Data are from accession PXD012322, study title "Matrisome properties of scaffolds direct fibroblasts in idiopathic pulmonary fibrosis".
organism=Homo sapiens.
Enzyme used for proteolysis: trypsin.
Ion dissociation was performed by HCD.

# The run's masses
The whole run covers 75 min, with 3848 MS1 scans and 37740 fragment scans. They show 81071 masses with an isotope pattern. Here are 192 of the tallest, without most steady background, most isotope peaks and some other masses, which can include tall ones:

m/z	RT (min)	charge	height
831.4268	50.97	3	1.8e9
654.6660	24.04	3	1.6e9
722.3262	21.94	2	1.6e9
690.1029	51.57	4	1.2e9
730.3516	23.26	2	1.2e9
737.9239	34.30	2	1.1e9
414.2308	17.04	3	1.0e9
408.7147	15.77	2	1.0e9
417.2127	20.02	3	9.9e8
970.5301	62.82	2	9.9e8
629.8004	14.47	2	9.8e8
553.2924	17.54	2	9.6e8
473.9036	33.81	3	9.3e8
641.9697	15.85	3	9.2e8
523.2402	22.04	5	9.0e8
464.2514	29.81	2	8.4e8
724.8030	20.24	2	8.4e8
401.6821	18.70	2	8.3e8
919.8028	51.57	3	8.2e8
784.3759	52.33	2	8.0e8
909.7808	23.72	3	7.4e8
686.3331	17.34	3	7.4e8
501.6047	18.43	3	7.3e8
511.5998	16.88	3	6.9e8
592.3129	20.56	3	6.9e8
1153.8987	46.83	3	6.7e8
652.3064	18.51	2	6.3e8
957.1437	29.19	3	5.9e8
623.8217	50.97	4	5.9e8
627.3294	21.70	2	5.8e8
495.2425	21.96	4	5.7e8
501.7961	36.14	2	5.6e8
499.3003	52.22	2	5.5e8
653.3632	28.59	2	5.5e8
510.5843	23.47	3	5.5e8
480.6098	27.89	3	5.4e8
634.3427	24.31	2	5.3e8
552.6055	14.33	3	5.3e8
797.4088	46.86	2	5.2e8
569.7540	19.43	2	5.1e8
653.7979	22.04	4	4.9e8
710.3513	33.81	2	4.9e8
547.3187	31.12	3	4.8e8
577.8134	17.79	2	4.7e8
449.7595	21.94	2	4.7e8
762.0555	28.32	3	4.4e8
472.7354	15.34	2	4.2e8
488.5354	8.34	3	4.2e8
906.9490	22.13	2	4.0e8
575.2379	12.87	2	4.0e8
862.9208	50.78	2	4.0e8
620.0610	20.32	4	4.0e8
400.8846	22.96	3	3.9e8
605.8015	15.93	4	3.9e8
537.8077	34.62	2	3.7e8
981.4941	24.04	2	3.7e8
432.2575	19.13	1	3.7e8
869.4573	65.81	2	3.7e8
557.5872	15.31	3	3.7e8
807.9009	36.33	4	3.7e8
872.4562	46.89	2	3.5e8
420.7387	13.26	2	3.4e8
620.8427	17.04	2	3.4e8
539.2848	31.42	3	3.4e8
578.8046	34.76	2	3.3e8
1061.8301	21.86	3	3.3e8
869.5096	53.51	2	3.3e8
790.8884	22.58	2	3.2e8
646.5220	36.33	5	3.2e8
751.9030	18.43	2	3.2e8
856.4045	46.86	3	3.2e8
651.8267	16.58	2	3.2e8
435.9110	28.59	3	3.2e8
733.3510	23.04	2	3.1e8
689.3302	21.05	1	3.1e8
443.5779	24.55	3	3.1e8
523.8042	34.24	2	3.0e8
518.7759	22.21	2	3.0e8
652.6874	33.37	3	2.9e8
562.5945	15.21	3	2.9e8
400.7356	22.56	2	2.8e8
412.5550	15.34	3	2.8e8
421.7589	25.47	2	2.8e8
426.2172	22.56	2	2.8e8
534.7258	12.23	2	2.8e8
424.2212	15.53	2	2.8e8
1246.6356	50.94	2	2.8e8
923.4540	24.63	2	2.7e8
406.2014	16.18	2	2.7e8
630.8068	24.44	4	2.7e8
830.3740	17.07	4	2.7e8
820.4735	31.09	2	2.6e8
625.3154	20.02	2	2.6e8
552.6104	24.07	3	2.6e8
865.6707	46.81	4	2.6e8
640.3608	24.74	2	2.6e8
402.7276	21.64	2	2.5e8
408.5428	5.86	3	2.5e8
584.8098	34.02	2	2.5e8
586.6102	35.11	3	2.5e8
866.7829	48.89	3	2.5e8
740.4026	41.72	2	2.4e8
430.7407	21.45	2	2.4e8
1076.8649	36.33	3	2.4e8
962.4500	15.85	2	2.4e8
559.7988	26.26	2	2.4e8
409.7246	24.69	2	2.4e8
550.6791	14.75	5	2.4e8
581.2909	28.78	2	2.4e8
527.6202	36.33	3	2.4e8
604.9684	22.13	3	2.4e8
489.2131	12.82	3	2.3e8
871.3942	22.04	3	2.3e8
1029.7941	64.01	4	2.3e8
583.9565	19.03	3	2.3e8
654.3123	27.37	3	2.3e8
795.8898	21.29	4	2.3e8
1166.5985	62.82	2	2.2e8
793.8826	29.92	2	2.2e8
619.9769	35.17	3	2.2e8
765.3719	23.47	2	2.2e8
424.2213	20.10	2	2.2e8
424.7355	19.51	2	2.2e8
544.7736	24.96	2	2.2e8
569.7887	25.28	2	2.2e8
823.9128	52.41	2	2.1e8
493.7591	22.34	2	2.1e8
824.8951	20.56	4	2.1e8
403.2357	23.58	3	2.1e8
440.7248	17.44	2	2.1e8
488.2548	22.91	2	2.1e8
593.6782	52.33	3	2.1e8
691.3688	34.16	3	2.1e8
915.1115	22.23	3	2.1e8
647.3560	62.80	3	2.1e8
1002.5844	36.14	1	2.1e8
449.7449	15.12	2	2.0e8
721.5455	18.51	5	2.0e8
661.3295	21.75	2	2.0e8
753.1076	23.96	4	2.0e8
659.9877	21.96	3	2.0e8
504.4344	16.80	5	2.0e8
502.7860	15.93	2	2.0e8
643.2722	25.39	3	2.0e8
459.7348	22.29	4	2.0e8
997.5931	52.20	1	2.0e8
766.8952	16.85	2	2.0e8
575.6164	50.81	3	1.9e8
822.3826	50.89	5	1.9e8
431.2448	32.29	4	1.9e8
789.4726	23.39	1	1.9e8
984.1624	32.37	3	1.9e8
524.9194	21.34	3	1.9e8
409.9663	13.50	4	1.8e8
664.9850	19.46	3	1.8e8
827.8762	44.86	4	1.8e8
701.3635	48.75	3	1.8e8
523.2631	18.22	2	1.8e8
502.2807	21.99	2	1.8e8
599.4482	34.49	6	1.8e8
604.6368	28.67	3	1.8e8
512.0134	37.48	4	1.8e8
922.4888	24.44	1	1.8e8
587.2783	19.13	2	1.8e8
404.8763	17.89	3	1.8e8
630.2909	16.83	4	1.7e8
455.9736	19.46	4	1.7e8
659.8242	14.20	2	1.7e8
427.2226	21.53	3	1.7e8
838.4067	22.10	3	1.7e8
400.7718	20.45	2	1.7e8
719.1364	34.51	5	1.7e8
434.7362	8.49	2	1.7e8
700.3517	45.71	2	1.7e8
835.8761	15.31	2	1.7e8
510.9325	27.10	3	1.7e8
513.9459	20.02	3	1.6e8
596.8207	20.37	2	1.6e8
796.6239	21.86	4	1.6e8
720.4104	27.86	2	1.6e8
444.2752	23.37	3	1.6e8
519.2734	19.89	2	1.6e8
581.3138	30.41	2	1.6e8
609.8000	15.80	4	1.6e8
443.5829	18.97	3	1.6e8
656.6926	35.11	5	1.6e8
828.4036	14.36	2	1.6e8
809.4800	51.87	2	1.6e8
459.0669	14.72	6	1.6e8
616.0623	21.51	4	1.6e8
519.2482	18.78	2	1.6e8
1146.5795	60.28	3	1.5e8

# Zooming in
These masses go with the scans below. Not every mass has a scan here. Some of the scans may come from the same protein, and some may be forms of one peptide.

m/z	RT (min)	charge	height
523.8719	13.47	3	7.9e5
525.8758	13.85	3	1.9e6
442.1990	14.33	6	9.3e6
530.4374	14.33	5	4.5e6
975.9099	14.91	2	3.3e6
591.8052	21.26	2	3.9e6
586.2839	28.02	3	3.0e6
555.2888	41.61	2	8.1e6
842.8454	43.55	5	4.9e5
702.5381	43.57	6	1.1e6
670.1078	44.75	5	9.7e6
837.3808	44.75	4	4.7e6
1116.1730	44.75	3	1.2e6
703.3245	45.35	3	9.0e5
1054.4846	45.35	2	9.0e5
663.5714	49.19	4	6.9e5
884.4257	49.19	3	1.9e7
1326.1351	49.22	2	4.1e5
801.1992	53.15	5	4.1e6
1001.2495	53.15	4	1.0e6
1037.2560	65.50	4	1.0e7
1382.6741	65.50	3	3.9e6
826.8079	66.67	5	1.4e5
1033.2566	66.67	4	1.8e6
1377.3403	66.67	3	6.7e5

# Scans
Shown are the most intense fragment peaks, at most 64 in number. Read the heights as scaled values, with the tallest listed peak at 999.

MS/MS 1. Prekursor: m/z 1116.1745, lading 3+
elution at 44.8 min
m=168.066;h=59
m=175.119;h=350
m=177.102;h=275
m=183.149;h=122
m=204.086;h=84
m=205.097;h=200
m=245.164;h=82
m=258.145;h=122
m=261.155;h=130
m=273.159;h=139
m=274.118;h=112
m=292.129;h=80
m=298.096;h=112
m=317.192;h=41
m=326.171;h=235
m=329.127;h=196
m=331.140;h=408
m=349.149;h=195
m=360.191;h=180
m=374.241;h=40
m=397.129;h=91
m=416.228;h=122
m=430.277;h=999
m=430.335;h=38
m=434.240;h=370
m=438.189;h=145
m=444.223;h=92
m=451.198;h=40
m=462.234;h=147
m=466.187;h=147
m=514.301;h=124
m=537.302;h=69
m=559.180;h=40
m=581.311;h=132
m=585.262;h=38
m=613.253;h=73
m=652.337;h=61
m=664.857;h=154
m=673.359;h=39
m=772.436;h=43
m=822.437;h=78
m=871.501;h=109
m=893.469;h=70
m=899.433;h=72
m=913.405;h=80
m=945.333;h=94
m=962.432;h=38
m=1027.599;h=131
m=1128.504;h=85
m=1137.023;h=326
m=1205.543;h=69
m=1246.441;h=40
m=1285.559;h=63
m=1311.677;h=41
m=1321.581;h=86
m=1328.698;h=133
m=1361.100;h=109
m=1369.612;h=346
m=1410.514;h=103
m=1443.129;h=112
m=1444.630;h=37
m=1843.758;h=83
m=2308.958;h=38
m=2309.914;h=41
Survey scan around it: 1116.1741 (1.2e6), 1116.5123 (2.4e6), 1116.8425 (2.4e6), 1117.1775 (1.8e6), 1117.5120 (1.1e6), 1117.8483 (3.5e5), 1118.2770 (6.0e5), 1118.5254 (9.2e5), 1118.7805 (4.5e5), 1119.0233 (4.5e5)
Possible peptides:
1. GFSGIFPAC(cam)HPC(cam)HAC(cam)FGDWDRVVQDLAAR	very strong
Source protein: Laminin subunit beta-2 (LAMB2, P55268)
Interpreted peaks:
- 175.119: y1
- 177.102: a2
- 205.097: b2
- 258.145: int(SGI)
- 273.159: y5²⁺
- 274.118: b3-H2O
- 292.129: b3
- 298.096: int(C(cam)H)
- 317.192: y3
- 329.127: int(PAC(cam))
- 331.140: b4-H2O
- 349.149: b4
- 430.277: y4
- 434.240: a5
- 444.223: b5-H2O
- 462.234: b5
- 466.187: int(PAC(cam)H)
- 514.301: y9²⁺
- 664.857: y11²⁺
- 673.359: y6
- 772.436: y7
- 871.501: y8
- 1027.599: y9
- 1128.504: y19-NH3²⁺
- 1137.023: y19²⁺
- 1205.543: y20²⁺
- 1285.559: y21²⁺
- 1311.677: y11-NH3
- 1328.698: y11
- 1361.100: y23-NH3²⁺
- 1369.612: y23²⁺
- 1443.129: y24²⁺

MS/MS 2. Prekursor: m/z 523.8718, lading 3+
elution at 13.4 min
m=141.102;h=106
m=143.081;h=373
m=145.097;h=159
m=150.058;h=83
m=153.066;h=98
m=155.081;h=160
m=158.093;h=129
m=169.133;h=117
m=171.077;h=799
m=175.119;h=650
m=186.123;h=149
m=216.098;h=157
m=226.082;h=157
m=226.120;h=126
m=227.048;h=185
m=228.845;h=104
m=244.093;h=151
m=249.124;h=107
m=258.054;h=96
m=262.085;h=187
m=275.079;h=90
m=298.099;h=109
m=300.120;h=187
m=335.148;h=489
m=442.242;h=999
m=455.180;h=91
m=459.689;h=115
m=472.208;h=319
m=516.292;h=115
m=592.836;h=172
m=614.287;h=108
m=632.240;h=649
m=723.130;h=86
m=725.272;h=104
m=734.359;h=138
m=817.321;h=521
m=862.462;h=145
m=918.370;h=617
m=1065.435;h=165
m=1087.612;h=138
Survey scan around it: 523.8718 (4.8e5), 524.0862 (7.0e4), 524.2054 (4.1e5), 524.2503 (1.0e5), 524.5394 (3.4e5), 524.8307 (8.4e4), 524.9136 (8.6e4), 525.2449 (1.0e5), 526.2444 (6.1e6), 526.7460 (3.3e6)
Possible peptides:
1. TC(cam)NEFTGQC(cam)HC(cam)R	very strong
Source protein: Laminin subunit beta-2 (LAMB2, P55268)
Interpreted peaks:
- 158.093: y1-NH3
- 175.119: y1
- 216.098: int(NE-CO)
- 226.082: int(NE-H2O)
- 244.093: int(NE)
- 249.124: int(FT)
- 262.085: b2
- 275.079: int(C(cam)N)
- 298.099: int(C(cam)H)
- 335.148: y2
- 455.180: y3-NH3
- 459.689: y7²⁺
- 472.208: y3
- 632.240: y4
- 817.321: y6
- 918.370: y7
- 1065.435: y8

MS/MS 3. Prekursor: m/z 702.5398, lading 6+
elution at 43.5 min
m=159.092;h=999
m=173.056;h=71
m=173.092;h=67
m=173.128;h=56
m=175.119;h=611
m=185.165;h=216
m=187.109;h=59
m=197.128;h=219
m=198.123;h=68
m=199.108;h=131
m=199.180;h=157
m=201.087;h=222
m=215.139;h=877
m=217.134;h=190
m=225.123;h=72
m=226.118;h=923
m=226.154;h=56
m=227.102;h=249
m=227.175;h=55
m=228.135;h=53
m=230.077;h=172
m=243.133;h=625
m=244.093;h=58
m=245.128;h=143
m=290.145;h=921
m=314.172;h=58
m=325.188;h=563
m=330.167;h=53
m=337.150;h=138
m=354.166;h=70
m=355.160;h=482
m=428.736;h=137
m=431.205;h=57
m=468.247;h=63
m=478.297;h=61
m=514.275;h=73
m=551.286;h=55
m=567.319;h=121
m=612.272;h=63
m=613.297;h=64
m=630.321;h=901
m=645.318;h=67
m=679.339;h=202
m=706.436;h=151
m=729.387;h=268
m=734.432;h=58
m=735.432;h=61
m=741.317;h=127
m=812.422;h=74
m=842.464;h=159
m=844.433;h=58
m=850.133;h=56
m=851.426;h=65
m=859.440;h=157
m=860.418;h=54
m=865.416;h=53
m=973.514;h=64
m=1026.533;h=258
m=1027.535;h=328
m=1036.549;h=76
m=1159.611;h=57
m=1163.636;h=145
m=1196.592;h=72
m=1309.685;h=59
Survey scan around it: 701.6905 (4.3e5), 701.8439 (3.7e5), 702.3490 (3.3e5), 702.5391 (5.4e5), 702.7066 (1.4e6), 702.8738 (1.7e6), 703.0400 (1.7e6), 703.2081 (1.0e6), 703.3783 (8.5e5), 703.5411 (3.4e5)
Possible peptides:
1. LEPQVPEQWAELELIVQRPGPVPAHSLC(cam)GHLVPKDDR	strong
Source protein: Laminin subunit beta-2 (LAMB2, P55268)
Interpreted peaks:
- 159.092: immonium W
- 173.092: int(AE-CO)
- 175.119: y1
- 197.128: int(VP)
- 198.123: int(PQ-CO)
- 199.108: int(EP-CO)
- 199.180: int(LI-CO)
- 201.087: int(AE)
- 215.139: a2
- 225.123: b2-H2O
- 226.118: int(PQ)
- 226.154: int(PK)
- 227.102: int(EP)
- 227.175: int(LI)
- 228.135: int(QV)
- 243.133: b2
- 290.145: y2
- 314.172: int(AEL)
- 325.188: int(PQV)
- 337.150: int(EPQ-H2O)
- 355.160: int(EPQ)
- 468.247: b4
- 551.286: int(PQVPE)
- 567.319: b5
- 613.297: y5-NH3
- 630.321: y5
- 679.339: int(PQVPEQ)
- 729.387: y6
- 741.317: int(PEQWAE)
- 812.422: y22³⁺
- 842.464: y7
- 850.133: y23³⁺
- 851.426: y15²⁺
- 1026.533: y19²⁺
- 1036.549: y9
- 1159.611: y21-H2O²⁺
- 1196.592: y10
- 1309.685: y11

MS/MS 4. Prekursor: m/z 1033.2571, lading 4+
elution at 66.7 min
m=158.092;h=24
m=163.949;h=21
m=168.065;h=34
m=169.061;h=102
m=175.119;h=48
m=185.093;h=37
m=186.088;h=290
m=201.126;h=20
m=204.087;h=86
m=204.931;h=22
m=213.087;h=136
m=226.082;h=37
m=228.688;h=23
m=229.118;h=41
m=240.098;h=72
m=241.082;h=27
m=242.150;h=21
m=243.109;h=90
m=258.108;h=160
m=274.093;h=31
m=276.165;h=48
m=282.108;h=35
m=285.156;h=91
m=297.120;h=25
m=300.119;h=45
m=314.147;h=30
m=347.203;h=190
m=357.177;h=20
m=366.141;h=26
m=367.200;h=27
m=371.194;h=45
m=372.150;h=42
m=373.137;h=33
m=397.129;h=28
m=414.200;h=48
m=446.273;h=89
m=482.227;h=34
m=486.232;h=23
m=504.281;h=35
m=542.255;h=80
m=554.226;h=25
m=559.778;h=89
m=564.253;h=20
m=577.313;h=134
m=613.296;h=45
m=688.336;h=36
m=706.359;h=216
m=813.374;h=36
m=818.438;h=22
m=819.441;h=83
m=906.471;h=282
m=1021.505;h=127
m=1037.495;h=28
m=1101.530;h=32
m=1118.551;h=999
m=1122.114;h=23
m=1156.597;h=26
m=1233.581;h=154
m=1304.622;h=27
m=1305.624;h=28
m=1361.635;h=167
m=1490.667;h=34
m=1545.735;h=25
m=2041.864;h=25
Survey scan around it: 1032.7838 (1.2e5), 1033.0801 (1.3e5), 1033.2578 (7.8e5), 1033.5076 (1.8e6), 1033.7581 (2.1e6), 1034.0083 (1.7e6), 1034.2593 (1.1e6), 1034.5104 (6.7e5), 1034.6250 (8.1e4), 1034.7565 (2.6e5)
Possible peptides:
1. GQVEQANQELQELIQSVKDFLNQEGADPDSIEMVATR	very strong
Source protein: Laminin subunit beta-2 (LAMB2, P55268)
Interpreted peaks:
- 158.092: a2
- 169.061: b2-NH3
- 175.119: y1
- 185.093: int(DP-CO)
- 186.088: b2
- 213.087: int(DP)
- 229.118: int(VE)
- 240.098: int(EQ-H2O)
- 242.150: int(LQ)
- 243.109: int(NQ)
- 258.108: int(EQ)
- 276.165: y2
- 282.108: int(PDS-H2O)
- 285.156: b3
- 300.119: int(PDS)
- 314.147: int(QAN)
- 347.203: y3
- 357.177: int(QVE)
- 371.194: int(QEL)
- 372.150: int(NQE)
- 373.137: int(EGAD)
- 414.200: b4
- 446.273: y4
- 504.281: int(KDFL)
- 542.255: b5
- 559.778: y10²⁺
- 577.313: y5
- 613.296: b6
- 688.336: y6-H2O
- 706.359: y6
- 819.441: y7
- 906.471: y8
- 1021.505: y9
- 1101.530: y10-NH3
- 1118.551: y10
- 1233.581: y11
- 1304.622: y12
- 1305.624: y12+i
- 1361.635: y13
- 1490.667: y14

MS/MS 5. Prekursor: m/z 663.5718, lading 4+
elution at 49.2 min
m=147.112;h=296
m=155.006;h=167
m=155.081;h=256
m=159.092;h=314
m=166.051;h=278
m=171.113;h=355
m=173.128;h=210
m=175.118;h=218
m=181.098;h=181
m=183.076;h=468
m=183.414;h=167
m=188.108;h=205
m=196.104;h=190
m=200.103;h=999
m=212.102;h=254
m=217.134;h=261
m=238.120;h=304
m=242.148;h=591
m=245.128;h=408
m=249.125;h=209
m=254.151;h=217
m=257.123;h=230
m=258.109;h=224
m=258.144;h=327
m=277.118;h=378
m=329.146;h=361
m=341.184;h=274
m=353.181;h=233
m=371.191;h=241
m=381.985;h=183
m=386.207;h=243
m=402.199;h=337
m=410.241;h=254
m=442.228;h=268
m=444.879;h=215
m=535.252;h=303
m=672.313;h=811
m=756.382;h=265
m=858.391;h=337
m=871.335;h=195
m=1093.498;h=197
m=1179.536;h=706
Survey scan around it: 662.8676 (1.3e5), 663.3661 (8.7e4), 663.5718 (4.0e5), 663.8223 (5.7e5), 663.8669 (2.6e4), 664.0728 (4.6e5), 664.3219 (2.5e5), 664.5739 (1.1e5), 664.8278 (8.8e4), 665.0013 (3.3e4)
Possible peptides:
1. AQELQQTGVLGAFESSFWHMQEK	strong
Source protein: Laminin subunit beta-2 (LAMB2, P55268)
Interpreted peaks:
- 147.112: y1
- 159.092: immonium W
- 171.113: int(LG)
- 183.076: b2-NH3
- 200.103: b2
- 242.148: int(LQ)
- 249.125: int(FE-CO)
- 257.123: int(QQ)
- 258.109: int(QE)
- 258.144: y2-H2O
- 277.118: int(FE)
- 329.146: b3
- 353.181: int(QEL-H2O)
- 371.191: int(QEL)
- 386.207: y3-H2O
- 442.228: b4
- 535.252: y4
- 672.313: y5
- 858.391: y6
- 1179.536: y9

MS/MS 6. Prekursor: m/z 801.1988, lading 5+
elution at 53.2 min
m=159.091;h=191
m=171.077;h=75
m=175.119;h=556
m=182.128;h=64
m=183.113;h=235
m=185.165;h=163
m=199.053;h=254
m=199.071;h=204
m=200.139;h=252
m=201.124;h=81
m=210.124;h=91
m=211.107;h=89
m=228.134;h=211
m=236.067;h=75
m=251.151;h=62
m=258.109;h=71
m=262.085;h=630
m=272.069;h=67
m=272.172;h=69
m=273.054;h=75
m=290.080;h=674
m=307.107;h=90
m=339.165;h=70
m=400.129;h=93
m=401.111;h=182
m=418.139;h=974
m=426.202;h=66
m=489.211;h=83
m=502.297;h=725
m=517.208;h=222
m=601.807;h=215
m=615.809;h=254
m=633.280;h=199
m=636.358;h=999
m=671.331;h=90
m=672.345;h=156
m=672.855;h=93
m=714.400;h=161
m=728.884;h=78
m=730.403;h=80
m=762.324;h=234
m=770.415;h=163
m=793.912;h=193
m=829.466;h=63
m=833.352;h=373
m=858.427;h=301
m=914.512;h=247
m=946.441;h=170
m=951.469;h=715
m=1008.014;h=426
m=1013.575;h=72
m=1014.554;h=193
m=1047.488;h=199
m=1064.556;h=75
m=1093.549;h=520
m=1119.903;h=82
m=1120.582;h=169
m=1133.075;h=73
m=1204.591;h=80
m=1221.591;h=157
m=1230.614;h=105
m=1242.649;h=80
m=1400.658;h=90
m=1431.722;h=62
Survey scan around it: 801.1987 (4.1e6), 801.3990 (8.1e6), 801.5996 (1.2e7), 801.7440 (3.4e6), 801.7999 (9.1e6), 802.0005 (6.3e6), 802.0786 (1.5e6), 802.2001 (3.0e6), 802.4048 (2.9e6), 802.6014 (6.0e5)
Possible peptides:
1. C(cam)EQVQPGYFRPFLDHLIWEAEDTRGQVLDVVER	very strong
Source protein: Laminin subunit beta-2 (LAMB2, P55268)
Interpreted peaks:
- 159.091: immonium W
- 175.119: y1
- 200.139: int(QV-CO)
- 228.134: int(QV)
- 251.151: int(HL)
- 258.109: int(EQ)
- 262.085: a2
- 272.069: b2-H2O
- 290.080: b2
- 400.129: b3-H2O
- 401.111: b3-NH3
- 418.139: b3
- 489.211: a4
- 502.297: y4
- 517.208: b4
- 633.280: b10²⁺
- 636.358: y11²⁺
- 672.345: y17³⁺
- 730.403: y6
- 793.912: y14²⁺
- 829.466: y7
- 858.427: y15²⁺
- 951.469: y16²⁺
- 1008.014: y17²⁺
- 1014.554: y9
- 1064.556: y18²⁺
- 1119.903: y28³⁺
- 1133.075: y19²⁺
Likely interfering peptide: MRDVVLSIVNDLTIAESNC(cam)PR (3+, m/z 801.41): y2 272.172, b6 714.400, y7 833.352, b8 914.512, y8 946.441, b9 1013.575, y9 1047.488, b11 1242.649

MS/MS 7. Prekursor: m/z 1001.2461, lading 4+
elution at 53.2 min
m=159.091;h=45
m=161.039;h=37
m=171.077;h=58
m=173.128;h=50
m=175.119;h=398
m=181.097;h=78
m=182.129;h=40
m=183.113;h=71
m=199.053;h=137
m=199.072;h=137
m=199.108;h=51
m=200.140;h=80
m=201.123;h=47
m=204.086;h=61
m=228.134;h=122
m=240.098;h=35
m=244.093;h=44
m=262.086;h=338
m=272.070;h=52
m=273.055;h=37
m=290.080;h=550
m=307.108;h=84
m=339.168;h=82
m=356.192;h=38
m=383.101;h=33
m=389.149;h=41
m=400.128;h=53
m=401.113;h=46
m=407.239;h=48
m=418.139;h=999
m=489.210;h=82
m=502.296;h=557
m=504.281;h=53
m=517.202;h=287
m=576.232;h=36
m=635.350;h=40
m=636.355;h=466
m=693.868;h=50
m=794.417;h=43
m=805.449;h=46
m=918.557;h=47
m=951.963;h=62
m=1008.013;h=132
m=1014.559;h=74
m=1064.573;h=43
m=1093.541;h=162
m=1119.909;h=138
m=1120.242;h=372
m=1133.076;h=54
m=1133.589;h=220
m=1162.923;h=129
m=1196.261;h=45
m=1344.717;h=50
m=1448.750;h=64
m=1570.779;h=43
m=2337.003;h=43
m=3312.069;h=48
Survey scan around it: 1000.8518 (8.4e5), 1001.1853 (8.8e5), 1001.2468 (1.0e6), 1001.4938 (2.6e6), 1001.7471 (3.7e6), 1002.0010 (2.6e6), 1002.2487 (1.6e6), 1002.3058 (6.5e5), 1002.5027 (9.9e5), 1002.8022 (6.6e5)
Same neutral mass as scan 6, in a different charge state and at about the same time. Recurring here: scan 6's b4, y1, y4, y9, y11²⁺, y17²⁺, y19²⁺ and y28³⁺.
Possible peptides:
1. C(cam)EQVQPGYFRPFLDHLIWEAEDTRGQVLDVVER	strong
Source protein: Laminin subunit beta-2 (LAMB2, P55268)
Interpreted peaks:
- 159.091: immonium W
- 175.119: y1
- 200.140: int(QV-CO)
- 228.134: int(QV)
- 262.086: a2
- 272.070: b2-H2O
- 290.080: b2
- 356.192: int(QVQ)
- 400.128: b3-H2O
- 401.113: b3-NH3
- 418.139: b3
- 489.210: a4
- 502.296: y4
- 517.202: b4
- 636.355: y11²⁺
- 693.868: y12²⁺
- 1008.013: y17²⁺
- 1014.559: y9
- 1119.909: y28³⁺
- 1120.242: y28³⁺+i
- 1133.076: y19²⁺

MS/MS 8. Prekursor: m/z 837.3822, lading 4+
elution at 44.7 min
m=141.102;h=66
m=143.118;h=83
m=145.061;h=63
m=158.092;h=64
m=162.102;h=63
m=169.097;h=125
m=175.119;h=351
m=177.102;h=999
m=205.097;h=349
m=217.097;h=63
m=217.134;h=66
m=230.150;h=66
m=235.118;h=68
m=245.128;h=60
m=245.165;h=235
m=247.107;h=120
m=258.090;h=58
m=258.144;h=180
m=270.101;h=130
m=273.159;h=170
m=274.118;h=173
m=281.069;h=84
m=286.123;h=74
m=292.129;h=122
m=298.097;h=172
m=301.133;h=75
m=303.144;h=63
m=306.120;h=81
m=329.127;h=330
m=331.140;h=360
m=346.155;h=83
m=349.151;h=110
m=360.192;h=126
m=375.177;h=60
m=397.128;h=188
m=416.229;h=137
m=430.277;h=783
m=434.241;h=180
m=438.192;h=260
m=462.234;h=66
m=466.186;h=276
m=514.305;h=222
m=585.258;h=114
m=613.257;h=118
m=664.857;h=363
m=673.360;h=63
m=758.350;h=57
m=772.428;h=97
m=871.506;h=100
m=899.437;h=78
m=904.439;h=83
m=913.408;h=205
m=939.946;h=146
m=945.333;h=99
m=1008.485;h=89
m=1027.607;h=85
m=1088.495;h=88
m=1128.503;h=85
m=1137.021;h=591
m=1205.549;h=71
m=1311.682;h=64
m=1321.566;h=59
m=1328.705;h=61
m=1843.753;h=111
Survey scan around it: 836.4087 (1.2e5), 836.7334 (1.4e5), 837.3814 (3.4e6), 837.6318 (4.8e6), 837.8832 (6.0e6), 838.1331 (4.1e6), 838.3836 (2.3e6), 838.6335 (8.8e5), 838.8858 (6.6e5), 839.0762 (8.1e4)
Same neutral mass as scan 1, in a different charge state and at about the same time. Shared peaks include that scan's y7, y8, y9, y9²⁺, y11, y11²⁺, y19²⁺ and y20²⁺.
Possible peptides:
1. GFSGIFPAC(cam)HPC(cam)HAC(cam)FGDWDRVVQDLAAR	very strong
Source protein: Laminin subunit beta-2 (LAMB2, P55268)
Interpreted peaks:
- 141.102: int(PA-CO)
- 145.061: int(SG)
- 158.092: y1-NH3
- 169.097: int(PA)
- 175.119: y1
- 177.102: a2
- 205.097: b2
- 217.134: int(FP-CO)
- 235.118: int(HP)
- 245.128: int(FP)
- 258.090: int(PC(cam))
- 258.144: int(SGI)
- 270.101: int(C(cam)H-CO)
- 273.159: y5²⁺
- 274.118: b3-H2O
- 292.129: b3
- 298.097: int(C(cam)H)
- 329.127: int(PAC(cam))
- 331.140: b4-H2O
- 349.151: b4
- 430.277: y4
- 434.241: a5
- 462.234: b5
- 466.186: int(PAC(cam)H)
- 514.305: y9²⁺
- 664.857: y11²⁺
- 673.360: y6
- 758.350: y19³⁺
- 772.428: y7
- 871.506: y8
- 904.439: y15²⁺
- 913.408: y23³⁺
- 939.946: y16²⁺
- 1008.485: y17²⁺
- 1027.607: y9
- 1088.495: y18²⁺
- 1128.503: y19-NH3²⁺
- 1137.021: y19²⁺
- 1205.549: y20²⁺
- 1311.682: y11-NH3
- 1328.705: y11

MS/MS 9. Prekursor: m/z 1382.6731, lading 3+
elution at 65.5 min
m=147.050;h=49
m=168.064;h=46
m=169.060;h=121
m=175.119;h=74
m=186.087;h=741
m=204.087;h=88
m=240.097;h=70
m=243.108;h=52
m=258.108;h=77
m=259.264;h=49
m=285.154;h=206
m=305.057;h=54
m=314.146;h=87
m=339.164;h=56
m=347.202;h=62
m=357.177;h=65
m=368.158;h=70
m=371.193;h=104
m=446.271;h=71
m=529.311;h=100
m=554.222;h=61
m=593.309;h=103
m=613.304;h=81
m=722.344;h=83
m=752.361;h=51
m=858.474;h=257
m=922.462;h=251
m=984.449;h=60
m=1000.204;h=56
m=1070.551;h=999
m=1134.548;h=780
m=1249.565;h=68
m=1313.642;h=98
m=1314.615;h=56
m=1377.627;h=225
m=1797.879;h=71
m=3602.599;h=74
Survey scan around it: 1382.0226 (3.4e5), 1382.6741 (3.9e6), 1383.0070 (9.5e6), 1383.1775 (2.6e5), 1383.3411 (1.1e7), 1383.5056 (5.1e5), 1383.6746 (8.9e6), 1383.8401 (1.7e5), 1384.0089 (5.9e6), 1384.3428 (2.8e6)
Against scan 4, this peptide measures about 16.00 Da heavier. Recurring here: scan 4's b2, b3, b6, y1, y3 and y4. Moved by the same mass: that scan's y5 to 593.309, y6 to 722.344, y8 to 922.462, y10 to 1134.548, y11 to 1249.565.
Possible peptides:
1. GQVEQANQELQELIQSVKDFLNQEGADPDSIEM(ox)VATR	strong
Source protein: Laminin subunit beta-2 (LAMB2, P55268)
Interpreted peaks:
- 169.060: b2-NH3
- 175.119: y1
- 186.087: b2
- 240.097: int(EQ-H2O)
- 243.108: int(NQ)
- 258.108: int(EQ)
- 285.154: b3
- 314.146: int(QAN)
- 339.164: int(QVE-H2O)
- 347.202: y3
- 357.177: int(QVE)
- 371.193: int(QEL)
- 446.271: y4
- 529.311: y5-CH4SO
- 593.309: y5
- 613.304: b6
- 722.344: y6
- 922.462: y8
- 984.449: b9
- 1070.551: y10-CH4SO
- 1134.548: y10
- 1249.565: y11
- 1377.627: y13

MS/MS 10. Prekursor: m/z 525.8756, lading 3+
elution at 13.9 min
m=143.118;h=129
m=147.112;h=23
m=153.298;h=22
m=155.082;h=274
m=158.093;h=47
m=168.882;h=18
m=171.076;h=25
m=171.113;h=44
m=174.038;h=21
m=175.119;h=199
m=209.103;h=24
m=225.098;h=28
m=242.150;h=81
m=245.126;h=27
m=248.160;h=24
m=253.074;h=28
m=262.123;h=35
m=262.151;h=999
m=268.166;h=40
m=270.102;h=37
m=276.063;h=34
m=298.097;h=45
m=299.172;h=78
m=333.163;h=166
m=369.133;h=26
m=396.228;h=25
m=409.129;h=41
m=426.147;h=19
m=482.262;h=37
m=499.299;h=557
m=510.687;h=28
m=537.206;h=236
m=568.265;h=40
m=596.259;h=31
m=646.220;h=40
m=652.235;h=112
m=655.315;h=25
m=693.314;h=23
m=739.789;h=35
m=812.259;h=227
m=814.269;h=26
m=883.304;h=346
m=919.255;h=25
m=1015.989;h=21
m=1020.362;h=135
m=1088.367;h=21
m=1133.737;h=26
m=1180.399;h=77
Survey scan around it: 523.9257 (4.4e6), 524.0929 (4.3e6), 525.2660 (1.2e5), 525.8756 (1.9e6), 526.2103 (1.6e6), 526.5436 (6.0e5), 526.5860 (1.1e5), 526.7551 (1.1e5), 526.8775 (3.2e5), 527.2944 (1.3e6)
Possible peptides:
1. PGLQC(cam)HAC(cam)DC(cam)DSR	very strong
Source protein: Laminin subunit beta-2 (LAMB2, P55268)
Interpreted peaks:
- 143.118: int(GL-CO)
- 155.082: b2
- 158.093: y1-NH3
- 171.113: int(GL)
- 175.119: y1
- 209.103: int(HA)
- 242.150: int(LQ)
- 245.126: y2-NH3
- 262.151: y2
- 268.166: b3
- 270.102: int(C(cam)H-CO)
- 276.063: int(C(cam)D)
- 298.097: int(C(cam)H)
- 299.172: int(GLQ)
- 369.133: int(C(cam)HA)
- 396.228: b4
- 510.687: y8²⁺
- 537.206: y4
- 646.220: y10-NH3²⁺
- 652.235: y5
- 693.314: b6
- 739.789: y12²⁺
- 812.259: y6
- 883.304: y7
- 1020.362: y8
- 1180.399: y9

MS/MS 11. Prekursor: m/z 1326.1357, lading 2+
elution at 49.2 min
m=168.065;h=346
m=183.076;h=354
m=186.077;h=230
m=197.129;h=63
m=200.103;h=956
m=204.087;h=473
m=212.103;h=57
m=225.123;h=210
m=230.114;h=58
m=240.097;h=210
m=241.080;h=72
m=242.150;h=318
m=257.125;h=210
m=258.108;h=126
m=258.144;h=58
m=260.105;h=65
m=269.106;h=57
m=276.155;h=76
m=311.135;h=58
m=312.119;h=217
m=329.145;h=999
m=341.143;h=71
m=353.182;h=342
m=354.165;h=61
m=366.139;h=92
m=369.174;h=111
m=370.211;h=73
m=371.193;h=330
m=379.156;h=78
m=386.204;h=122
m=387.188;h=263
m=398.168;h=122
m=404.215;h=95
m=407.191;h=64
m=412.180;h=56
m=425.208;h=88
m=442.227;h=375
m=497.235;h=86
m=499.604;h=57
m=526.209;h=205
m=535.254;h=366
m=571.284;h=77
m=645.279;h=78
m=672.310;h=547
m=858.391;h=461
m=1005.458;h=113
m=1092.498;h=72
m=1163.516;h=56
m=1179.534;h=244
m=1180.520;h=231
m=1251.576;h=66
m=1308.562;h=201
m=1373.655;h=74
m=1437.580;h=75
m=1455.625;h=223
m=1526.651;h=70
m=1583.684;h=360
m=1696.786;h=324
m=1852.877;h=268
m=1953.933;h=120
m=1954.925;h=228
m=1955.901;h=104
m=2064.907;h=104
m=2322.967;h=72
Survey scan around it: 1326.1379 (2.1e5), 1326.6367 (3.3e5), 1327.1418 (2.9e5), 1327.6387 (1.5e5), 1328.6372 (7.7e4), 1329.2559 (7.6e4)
The same neutral mass as scan 5, in a different charge state and at about the same time. The peaks in common include scan 5's b2, b3, b4, y4, y5, y6 and y9.
Possible peptides:
1. AQELQQTGVLGAFESSFWHMQEK	very strong
Source protein: Laminin subunit beta-2 (LAMB2, P55268)
Interpreted peaks:
- 183.076: b2-NH3
- 200.103: b2
- 212.103: int(QT-H2O)
- 230.114: int(QT)
- 240.097: int(QE-H2O)
- 242.150: int(LQ)
- 257.125: int(QQ)
- 258.108: int(QE)
- 258.144: y2-H2O
- 260.105: int(MQ)
- 269.106: int(HM)
- 276.155: y2
- 311.135: b3-H2O
- 312.119: b3-NH3
- 329.145: b3
- 353.182: int(QEL-H2O)
- 370.211: int(LQQ)
- 371.193: int(QEL)
- 386.204: y3-H2O
- 387.188: y3-NH3
- 404.215: y3
- 425.208: b4-NH3
- 442.227: b4
- 526.209: int(HMQE)
- 535.254: y4
- 672.310: y5
- 858.391: y6
- 1005.458: y7
- 1092.498: y8
- 1179.534: y9
- 1308.562: y10
- 1455.625: y11
- 1526.651: y12
- 1583.684: y13
- 1696.786: y14
- 1852.877: y16
- 1953.933: y17
- 1954.925: y17+i

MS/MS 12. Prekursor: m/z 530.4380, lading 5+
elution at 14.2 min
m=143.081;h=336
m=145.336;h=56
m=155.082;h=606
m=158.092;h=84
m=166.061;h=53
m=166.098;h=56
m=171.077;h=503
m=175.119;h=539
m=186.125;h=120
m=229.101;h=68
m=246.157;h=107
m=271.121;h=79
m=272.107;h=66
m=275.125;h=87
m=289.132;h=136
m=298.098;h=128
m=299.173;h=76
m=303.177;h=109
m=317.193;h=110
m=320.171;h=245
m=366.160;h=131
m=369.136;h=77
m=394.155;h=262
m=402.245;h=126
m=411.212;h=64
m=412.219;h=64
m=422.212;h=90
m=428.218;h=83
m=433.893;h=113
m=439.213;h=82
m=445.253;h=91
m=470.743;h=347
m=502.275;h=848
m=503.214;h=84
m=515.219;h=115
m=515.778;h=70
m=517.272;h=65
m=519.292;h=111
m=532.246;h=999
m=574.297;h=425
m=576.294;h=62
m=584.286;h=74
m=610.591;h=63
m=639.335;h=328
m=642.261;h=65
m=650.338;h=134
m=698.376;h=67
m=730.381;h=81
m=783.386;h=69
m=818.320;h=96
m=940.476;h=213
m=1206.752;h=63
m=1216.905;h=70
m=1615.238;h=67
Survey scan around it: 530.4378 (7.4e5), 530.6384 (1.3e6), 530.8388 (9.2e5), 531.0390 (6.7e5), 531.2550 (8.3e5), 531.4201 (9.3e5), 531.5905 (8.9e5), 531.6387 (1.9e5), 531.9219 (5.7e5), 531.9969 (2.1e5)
Possible peptides:
1. C(pyrocam)LHHTEGPHC(cam)AHC(cam)KPGFHGQAAR	moderate
Source protein: Laminin subunit beta-2 (LAMB2, P55268), if the peptide is right
Interpreted peaks:
- 143.081: int(AA)
- 155.082: int(GP)
- 158.092: y1-NH3
- 175.119: y1
- 229.101: a2
- 246.157: y2
- 275.125: int(HH)
- 289.132: int(C(cam)K)
- 298.098: int(HC(cam))
- 317.193: y3
- 320.171: y6²⁺
- 366.160: a3
- 369.136: int(HC(cam)A)
- 394.155: b3
- 422.212: y8²⁺
- 439.213: int(PGFH)
- 445.253: y4
- 470.743: y9²⁺
- 502.275: y5
- 639.335: y6
- 642.261: b11²⁺
- 818.320: b7
- 940.476: y9

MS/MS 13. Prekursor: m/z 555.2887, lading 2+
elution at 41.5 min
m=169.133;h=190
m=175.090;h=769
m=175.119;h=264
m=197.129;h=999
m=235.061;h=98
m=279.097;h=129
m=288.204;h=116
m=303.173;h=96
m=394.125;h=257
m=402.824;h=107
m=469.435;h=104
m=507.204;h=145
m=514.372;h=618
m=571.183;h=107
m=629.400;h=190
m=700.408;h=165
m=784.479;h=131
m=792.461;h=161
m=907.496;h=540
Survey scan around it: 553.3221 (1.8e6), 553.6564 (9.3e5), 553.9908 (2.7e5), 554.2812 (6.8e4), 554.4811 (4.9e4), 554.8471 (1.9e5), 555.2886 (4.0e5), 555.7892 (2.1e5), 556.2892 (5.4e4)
Possible peptides:
1. AMDYDLLLR	very strong
Source protein: Laminin subunit beta-2 (LAMB2, P55268)
Interpreted peaks:
- 175.090: a2
- 175.119: y1
- 279.097: int(DY)
- 288.204: y2
- 394.125: int(DYD)
- 514.372: y4
- 629.400: y5
- 792.461: y6
- 907.496: y7

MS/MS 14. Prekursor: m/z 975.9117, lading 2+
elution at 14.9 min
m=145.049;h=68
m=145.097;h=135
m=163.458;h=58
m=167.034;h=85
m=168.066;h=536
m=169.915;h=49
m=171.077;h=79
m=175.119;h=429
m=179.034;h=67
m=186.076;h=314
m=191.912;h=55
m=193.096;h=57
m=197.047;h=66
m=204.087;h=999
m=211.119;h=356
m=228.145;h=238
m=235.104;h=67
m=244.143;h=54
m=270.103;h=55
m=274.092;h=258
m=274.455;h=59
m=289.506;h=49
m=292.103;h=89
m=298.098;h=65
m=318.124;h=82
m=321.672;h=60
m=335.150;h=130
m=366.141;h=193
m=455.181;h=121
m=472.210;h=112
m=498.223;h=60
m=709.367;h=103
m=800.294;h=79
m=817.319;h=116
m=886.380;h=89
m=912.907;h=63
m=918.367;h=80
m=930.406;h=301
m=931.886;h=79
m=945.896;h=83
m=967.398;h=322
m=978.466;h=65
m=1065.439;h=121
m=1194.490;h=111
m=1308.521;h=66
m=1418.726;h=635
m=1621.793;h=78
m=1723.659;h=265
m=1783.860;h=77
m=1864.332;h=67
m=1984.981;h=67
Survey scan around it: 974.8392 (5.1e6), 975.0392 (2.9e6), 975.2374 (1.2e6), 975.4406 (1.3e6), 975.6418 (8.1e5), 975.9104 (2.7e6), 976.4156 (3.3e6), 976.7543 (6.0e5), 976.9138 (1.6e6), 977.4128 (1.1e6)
Against scan 2, this peptide measures about 381.22 Da heavier. Shared peaks include scan 2's y1, y2, y3, y6, y7 and y8.
Possible peptides:
1. ARGPTC(cam)NEFTGQC(cam)HC(cam)R	very strong
Source protein: Laminin subunit beta-2 (LAMB2, P55268)
Interpreted peaks:
- 175.119: y1
- 211.119: b2-NH3
- 228.145: b2
- 318.124: y2-NH3
- 335.150: y2
- 455.181: y3-NH3
- 472.210: y3
- 800.294: y6-NH3
- 817.319: y6
- 886.380: b8
- 918.367: y7
- 931.886: y15-NH3²⁺
- 967.398: parent-NH3²⁺
- 1065.439: y8
- 1194.490: y9
- 1308.521: y10
- 1723.659: y14

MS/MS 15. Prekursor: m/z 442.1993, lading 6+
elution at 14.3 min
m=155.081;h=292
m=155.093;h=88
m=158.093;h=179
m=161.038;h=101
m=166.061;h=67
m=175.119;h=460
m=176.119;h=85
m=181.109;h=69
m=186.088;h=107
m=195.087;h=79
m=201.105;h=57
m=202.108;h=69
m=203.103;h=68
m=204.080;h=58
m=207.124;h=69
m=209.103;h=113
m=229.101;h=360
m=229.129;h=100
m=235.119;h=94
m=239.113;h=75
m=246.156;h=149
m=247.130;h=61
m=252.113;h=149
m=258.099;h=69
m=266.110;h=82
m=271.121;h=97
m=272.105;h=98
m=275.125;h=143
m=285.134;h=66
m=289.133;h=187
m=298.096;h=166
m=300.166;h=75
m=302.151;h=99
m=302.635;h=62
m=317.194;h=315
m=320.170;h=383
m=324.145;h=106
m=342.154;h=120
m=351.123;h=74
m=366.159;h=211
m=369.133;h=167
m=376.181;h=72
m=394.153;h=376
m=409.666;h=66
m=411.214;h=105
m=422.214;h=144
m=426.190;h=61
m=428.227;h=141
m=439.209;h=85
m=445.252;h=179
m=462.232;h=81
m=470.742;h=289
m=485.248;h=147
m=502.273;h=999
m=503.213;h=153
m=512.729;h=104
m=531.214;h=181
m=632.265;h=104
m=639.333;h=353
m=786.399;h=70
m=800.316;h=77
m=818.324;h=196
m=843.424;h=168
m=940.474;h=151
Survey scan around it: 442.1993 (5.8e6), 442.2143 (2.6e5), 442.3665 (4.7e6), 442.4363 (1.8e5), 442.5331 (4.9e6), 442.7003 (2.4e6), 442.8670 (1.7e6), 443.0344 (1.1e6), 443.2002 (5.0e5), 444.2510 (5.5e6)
Possible peptides:
1. C(pyrocam)LHHTEGPHC(cam)AHC(cam)KPGFHGQAAR	moderate
Source protein: Laminin subunit beta-2 (LAMB2, P55268), if the peptide is right
Interpreted peaks:
- 155.081: int(GP)
- 158.093: y1-NH3
- 175.119: y1
- 181.109: int(AH-CO)
- 186.088: int(GQ)
- 195.087: int(HG)
- 207.124: int(PH-CO)
- 209.103: int(AH)
- 229.101: a2
- 229.129: y2-NH3
- 235.119: int(PH)
- 239.113: int(HT)
- 246.156: y2
- 247.130: int(HH-CO)
- 266.110: b4²⁺
- 275.125: int(HH)
- 285.134: int(FH)
- 289.133: int(C(cam)K)
- 298.096: int(HC(cam))
- 300.166: y3-NH3
- 302.151: int(PGF)
- 317.194: y3
- 320.170: y6²⁺
- 342.154: int(GFH)
- 366.159: a3
- 369.133: int(HC(cam)A)
- 394.153: b3
- 409.666: b7²⁺
- 422.214: y8²⁺
- 426.190: int(HC(cam)K)
- 428.227: y4-NH3
- 439.209: int(PGFH)
- 445.252: y4
- 462.232: y9-NH3²⁺
- 470.742: y9²⁺
- 485.248: y5-NH3
- 502.273: y5
- 531.214: b4
- 632.265: b5
- 639.333: y6
- 786.399: y7
- 800.316: b7-H2O
- 818.324: b7
- 843.424: y8
- 940.474: y9

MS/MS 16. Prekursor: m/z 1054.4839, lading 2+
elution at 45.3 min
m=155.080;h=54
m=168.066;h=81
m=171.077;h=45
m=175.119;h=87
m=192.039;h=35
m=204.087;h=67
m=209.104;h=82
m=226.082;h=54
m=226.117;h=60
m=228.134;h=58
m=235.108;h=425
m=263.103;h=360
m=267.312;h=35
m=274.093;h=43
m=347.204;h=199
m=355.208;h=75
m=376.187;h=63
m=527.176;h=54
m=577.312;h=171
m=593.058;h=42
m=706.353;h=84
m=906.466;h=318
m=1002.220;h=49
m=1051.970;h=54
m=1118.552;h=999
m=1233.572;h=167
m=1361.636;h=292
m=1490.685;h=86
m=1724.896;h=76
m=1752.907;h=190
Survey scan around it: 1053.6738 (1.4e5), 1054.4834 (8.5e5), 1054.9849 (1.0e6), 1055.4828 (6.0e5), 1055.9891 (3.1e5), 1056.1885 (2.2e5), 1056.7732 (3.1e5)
Relative to scan 4, the neutral mass is about 2022.05 Da lighter. The peaks in common include that scan's y3, y5, y6, y8, y10, y11, y13 and y14.
Possible peptides:
1. DFLNQEGADPDSIEMVATR	very strong
Source protein: Laminin subunit beta-2 (LAMB2, P55268)
Interpreted peaks:
- 175.119: y1
- 228.134: int(LN)
- 235.108: a2
- 263.103: b2
- 347.204: y3
- 376.187: b3
- 577.312: y5
- 706.353: y6
- 906.466: y8
- 1118.552: y10
- 1233.572: y11
- 1361.636: y13
- 1490.685: y14

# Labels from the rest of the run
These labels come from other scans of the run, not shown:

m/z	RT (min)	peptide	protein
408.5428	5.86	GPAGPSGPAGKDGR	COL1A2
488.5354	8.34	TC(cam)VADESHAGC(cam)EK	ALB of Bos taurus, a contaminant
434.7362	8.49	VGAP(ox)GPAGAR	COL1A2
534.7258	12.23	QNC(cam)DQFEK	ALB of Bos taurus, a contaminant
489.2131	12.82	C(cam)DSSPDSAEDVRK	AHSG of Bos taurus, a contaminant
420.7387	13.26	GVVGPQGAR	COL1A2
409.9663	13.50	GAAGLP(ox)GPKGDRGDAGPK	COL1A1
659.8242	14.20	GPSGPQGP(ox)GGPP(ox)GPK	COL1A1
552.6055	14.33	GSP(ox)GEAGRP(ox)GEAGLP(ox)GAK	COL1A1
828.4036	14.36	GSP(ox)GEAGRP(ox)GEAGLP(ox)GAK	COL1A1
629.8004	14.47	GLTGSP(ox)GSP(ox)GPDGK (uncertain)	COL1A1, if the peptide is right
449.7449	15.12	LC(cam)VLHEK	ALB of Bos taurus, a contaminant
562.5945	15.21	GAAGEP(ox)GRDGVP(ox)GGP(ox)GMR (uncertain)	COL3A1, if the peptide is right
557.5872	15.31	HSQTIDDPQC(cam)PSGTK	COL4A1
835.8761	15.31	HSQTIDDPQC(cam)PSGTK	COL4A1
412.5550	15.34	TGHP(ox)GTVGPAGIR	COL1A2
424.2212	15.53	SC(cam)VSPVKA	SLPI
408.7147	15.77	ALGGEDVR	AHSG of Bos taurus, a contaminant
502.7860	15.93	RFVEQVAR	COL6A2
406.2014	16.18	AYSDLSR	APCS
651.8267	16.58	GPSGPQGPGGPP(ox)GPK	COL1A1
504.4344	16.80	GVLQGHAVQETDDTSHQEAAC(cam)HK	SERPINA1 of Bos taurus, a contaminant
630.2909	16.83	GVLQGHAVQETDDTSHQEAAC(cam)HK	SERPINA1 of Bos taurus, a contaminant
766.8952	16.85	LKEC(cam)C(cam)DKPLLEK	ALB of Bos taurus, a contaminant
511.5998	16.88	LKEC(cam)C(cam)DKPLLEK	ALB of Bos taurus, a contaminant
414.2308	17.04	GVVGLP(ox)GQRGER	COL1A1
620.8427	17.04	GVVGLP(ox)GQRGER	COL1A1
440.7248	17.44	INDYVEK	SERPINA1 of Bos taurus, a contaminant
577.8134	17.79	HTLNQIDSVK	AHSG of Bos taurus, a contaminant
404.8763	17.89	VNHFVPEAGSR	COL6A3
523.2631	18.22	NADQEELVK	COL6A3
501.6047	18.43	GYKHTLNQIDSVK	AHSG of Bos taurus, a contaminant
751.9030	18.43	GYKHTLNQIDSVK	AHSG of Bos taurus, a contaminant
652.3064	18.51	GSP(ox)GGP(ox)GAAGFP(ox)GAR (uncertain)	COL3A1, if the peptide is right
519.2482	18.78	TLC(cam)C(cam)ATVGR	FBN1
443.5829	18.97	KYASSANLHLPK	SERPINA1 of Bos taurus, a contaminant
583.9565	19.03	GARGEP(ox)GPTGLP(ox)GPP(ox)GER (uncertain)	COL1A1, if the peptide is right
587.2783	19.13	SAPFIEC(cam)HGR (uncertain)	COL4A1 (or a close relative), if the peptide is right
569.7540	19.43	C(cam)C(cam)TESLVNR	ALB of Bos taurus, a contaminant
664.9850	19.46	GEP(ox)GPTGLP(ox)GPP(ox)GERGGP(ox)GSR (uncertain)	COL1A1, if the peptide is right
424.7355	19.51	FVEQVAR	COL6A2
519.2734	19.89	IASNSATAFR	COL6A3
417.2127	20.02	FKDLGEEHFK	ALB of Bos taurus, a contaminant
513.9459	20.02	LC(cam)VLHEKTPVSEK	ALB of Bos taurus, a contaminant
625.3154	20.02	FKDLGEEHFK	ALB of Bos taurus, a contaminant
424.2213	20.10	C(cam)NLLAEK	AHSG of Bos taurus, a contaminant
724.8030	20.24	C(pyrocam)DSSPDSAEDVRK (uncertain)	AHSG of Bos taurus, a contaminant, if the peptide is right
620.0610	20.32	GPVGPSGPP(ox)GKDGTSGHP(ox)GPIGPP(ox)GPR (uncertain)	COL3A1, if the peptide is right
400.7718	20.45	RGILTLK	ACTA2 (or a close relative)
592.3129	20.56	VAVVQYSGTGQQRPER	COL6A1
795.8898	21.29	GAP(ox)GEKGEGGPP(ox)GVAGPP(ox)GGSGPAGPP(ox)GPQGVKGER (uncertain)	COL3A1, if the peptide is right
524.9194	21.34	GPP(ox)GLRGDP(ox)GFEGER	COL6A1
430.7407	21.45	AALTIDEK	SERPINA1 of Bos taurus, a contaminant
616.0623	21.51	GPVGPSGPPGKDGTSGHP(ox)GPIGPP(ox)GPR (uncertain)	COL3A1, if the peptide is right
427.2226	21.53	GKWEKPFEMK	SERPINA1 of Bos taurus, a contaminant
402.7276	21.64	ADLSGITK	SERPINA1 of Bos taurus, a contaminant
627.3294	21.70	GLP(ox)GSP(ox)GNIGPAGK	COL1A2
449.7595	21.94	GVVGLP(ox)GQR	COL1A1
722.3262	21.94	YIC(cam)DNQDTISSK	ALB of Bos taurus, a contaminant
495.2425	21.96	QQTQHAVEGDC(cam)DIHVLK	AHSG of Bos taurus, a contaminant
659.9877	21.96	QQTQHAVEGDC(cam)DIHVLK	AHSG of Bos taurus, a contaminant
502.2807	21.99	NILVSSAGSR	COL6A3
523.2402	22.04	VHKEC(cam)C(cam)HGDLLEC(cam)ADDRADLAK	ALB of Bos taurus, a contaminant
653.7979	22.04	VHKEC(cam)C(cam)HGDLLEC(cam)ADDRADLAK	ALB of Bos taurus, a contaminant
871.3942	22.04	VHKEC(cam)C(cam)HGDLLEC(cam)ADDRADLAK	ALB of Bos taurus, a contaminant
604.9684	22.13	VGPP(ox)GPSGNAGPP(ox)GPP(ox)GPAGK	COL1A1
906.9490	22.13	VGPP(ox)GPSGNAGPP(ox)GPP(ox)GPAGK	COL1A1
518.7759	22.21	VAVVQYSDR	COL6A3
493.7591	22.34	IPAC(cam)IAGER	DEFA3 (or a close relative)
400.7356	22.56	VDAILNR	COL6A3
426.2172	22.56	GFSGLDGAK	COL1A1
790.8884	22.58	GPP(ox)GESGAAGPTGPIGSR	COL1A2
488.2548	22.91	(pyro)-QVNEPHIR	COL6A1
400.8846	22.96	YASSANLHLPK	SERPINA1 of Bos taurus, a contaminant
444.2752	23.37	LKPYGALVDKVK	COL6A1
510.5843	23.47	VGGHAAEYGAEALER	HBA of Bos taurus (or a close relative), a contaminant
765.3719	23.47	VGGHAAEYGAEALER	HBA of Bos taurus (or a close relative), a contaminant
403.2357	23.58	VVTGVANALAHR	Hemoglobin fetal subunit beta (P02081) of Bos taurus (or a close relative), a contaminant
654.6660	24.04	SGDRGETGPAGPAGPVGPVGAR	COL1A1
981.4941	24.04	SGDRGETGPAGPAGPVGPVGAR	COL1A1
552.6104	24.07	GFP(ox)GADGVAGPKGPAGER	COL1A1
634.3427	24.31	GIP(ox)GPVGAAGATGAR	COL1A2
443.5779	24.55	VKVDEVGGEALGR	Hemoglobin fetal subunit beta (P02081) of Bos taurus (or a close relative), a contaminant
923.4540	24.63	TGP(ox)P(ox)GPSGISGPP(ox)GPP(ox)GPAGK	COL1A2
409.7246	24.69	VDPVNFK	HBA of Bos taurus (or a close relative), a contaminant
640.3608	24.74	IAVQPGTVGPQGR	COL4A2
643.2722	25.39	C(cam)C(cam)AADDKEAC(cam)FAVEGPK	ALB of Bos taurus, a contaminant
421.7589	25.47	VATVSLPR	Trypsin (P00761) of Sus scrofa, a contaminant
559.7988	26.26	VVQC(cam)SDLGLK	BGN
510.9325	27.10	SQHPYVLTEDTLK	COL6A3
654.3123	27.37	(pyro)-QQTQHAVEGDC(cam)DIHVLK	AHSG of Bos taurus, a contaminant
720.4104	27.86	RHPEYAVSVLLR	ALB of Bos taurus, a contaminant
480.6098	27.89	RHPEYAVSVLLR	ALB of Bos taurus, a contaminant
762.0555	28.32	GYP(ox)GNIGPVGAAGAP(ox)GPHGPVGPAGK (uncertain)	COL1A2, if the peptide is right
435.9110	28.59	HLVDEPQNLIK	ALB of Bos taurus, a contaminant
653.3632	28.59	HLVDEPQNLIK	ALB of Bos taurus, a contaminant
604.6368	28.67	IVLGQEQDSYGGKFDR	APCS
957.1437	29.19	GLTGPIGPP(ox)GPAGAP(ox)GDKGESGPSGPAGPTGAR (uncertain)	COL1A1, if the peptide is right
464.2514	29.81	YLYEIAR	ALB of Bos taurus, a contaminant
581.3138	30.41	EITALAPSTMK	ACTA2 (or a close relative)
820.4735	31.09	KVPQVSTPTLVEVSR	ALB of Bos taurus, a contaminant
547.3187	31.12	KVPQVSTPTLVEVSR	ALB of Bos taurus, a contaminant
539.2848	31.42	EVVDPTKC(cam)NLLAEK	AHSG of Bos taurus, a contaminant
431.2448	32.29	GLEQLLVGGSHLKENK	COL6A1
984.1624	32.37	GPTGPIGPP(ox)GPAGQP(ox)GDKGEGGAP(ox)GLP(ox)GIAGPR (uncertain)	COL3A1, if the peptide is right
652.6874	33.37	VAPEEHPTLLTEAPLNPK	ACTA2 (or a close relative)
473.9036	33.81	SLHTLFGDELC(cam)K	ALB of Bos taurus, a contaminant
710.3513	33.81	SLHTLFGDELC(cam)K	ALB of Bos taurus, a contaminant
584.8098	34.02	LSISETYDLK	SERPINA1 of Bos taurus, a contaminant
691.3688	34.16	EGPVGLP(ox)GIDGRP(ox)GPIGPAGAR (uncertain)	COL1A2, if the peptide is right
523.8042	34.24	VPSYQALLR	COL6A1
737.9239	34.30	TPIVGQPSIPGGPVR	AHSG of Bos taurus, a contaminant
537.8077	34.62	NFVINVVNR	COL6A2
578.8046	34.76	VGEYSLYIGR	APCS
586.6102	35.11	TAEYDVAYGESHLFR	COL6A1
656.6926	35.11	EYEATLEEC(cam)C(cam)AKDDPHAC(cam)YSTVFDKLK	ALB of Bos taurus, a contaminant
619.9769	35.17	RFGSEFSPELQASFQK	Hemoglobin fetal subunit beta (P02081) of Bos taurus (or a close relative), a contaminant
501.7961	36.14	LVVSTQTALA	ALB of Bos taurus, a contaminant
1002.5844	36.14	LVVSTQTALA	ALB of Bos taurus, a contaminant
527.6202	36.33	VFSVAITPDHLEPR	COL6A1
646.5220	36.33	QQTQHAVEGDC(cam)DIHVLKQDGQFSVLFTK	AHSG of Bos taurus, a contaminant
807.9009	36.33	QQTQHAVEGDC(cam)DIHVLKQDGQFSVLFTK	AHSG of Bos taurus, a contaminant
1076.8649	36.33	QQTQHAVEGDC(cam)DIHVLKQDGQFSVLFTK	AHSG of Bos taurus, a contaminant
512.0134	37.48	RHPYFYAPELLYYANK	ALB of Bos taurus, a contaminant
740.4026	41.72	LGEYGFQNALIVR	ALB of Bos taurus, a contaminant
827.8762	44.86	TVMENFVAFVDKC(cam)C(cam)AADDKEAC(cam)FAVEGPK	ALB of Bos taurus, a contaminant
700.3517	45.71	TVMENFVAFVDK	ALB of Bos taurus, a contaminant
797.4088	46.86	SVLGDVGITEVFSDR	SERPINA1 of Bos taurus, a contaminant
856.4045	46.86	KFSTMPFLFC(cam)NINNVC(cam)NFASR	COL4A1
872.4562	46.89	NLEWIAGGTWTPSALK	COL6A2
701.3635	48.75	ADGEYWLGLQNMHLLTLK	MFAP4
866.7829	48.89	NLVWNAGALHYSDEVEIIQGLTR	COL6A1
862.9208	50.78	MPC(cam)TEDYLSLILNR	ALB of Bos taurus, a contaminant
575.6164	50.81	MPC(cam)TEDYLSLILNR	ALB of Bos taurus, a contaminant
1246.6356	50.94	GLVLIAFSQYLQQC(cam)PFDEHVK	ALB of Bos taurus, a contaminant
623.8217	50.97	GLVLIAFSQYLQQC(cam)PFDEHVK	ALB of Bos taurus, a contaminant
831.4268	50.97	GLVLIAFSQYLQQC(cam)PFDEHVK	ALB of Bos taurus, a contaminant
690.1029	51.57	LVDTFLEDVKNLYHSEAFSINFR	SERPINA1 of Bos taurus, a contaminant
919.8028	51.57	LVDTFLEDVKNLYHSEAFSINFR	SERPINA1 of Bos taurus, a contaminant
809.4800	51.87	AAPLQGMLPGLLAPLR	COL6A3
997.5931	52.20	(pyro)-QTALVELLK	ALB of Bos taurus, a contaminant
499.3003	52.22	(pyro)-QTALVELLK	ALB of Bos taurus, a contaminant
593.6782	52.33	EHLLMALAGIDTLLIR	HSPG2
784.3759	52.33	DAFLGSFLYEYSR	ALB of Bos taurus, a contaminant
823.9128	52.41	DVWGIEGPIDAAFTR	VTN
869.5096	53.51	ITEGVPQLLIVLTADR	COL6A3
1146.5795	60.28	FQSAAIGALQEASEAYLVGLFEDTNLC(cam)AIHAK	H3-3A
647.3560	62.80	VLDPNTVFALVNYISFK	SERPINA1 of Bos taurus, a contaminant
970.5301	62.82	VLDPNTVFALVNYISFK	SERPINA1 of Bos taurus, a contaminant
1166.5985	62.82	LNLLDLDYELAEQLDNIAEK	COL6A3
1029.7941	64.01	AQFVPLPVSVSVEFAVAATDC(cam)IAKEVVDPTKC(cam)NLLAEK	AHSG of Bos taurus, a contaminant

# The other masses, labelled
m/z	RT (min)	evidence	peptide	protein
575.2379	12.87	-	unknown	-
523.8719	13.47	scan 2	TC(cam)NEFTGQC(cam)HC(cam)R	LAMB2
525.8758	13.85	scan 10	PGLQC(cam)HAC(cam)DC(cam)DSR	LAMB2
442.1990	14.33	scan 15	C(pyrocam)LHHTEGPHC(cam)AHC(cam)KPGFHGQAAR (uncertain)	LAMB2, if the peptide is right
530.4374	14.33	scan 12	C(pyrocam)LHHTEGPHC(cam)AHC(cam)KPGFHGQAAR (uncertain)	LAMB2, if the peptide is right
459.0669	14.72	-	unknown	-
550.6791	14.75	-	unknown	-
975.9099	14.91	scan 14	ARGPTC(cam)NEFTGQC(cam)HC(cam)R	LAMB2
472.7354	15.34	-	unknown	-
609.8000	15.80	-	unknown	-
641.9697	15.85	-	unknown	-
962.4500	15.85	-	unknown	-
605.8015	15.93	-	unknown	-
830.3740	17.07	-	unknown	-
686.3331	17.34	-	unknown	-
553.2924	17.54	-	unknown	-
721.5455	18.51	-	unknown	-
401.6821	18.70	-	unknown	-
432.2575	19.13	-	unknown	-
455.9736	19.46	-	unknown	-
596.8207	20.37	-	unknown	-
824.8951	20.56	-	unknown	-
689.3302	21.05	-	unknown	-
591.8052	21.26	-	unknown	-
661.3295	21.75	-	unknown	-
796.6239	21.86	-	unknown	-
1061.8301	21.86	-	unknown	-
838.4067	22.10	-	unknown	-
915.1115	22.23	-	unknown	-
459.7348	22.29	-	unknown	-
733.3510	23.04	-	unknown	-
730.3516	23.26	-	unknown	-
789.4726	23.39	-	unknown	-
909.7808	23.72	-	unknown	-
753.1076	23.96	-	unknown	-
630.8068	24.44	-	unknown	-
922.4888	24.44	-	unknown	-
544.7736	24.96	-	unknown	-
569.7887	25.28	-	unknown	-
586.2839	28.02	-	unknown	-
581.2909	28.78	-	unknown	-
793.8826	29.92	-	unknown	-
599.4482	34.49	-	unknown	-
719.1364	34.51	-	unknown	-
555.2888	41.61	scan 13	AMDYDLLLR	LAMB2
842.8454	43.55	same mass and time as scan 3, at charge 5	LEPQVPEQWAELELIVQRPGPVPAHSLC(cam)GHLVPKDDR	LAMB2
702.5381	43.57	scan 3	LEPQVPEQWAELELIVQRPGPVPAHSLC(cam)GHLVPKDDR	LAMB2
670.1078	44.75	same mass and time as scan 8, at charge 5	GFSGIFPAC(cam)HPC(cam)HAC(cam)FGDWDRVVQDLAAR	LAMB2
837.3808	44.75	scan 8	GFSGIFPAC(cam)HPC(cam)HAC(cam)FGDWDRVVQDLAAR	LAMB2
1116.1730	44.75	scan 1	GFSGIFPAC(cam)HPC(cam)HAC(cam)FGDWDRVVQDLAAR	LAMB2
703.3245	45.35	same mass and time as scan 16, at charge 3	DFLNQEGADPDSIEMVATR	LAMB2
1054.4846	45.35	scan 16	DFLNQEGADPDSIEMVATR	LAMB2
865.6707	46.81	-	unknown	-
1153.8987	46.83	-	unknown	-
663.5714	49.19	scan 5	AQELQQTGVLGAFESSFWHMQEK	LAMB2
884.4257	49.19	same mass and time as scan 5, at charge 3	AQELQQTGVLGAFESSFWHMQEK	LAMB2
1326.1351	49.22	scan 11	AQELQQTGVLGAFESSFWHMQEK	LAMB2
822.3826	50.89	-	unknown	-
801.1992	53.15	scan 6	C(cam)EQVQPGYFRPFLDHLIWEAEDTRGQVLDVVER	LAMB2
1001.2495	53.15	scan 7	C(cam)EQVQPGYFRPFLDHLIWEAEDTRGQVLDVVER	LAMB2
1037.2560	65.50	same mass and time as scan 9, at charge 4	GQVEQANQELQELIQSVKDFLNQEGADPDSIEM(ox)VATR	LAMB2
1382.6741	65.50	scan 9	GQVEQANQELQELIQSVKDFLNQEGADPDSIEM(ox)VATR	LAMB2
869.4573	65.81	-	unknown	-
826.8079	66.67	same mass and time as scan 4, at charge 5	GQVEQANQELQELIQSVKDFLNQEGADPDSIEMVATR	LAMB2
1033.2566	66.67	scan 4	GQVEQANQELQELIQSVKDFLNQEGADPDSIEMVATR	LAMB2
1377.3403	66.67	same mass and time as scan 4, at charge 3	GQVEQANQELQELIQSVKDFLNQEGADPDSIEMVATR	LAMB2

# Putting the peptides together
- Scans 1, 2, 3, 4, 5, 6, 7, 8, 9, 10, 11, 13, 14 and 16: 10 peptides of Laminin subunit beta-2 (LAMB2, P55268). These scans cover residues 552-584, 618-663, 1102-1117, 1136-1148, 1179-1207, 1215-1237 and 1503-1539 of its 1798 residues. Scans 12 and 15 may belong here too.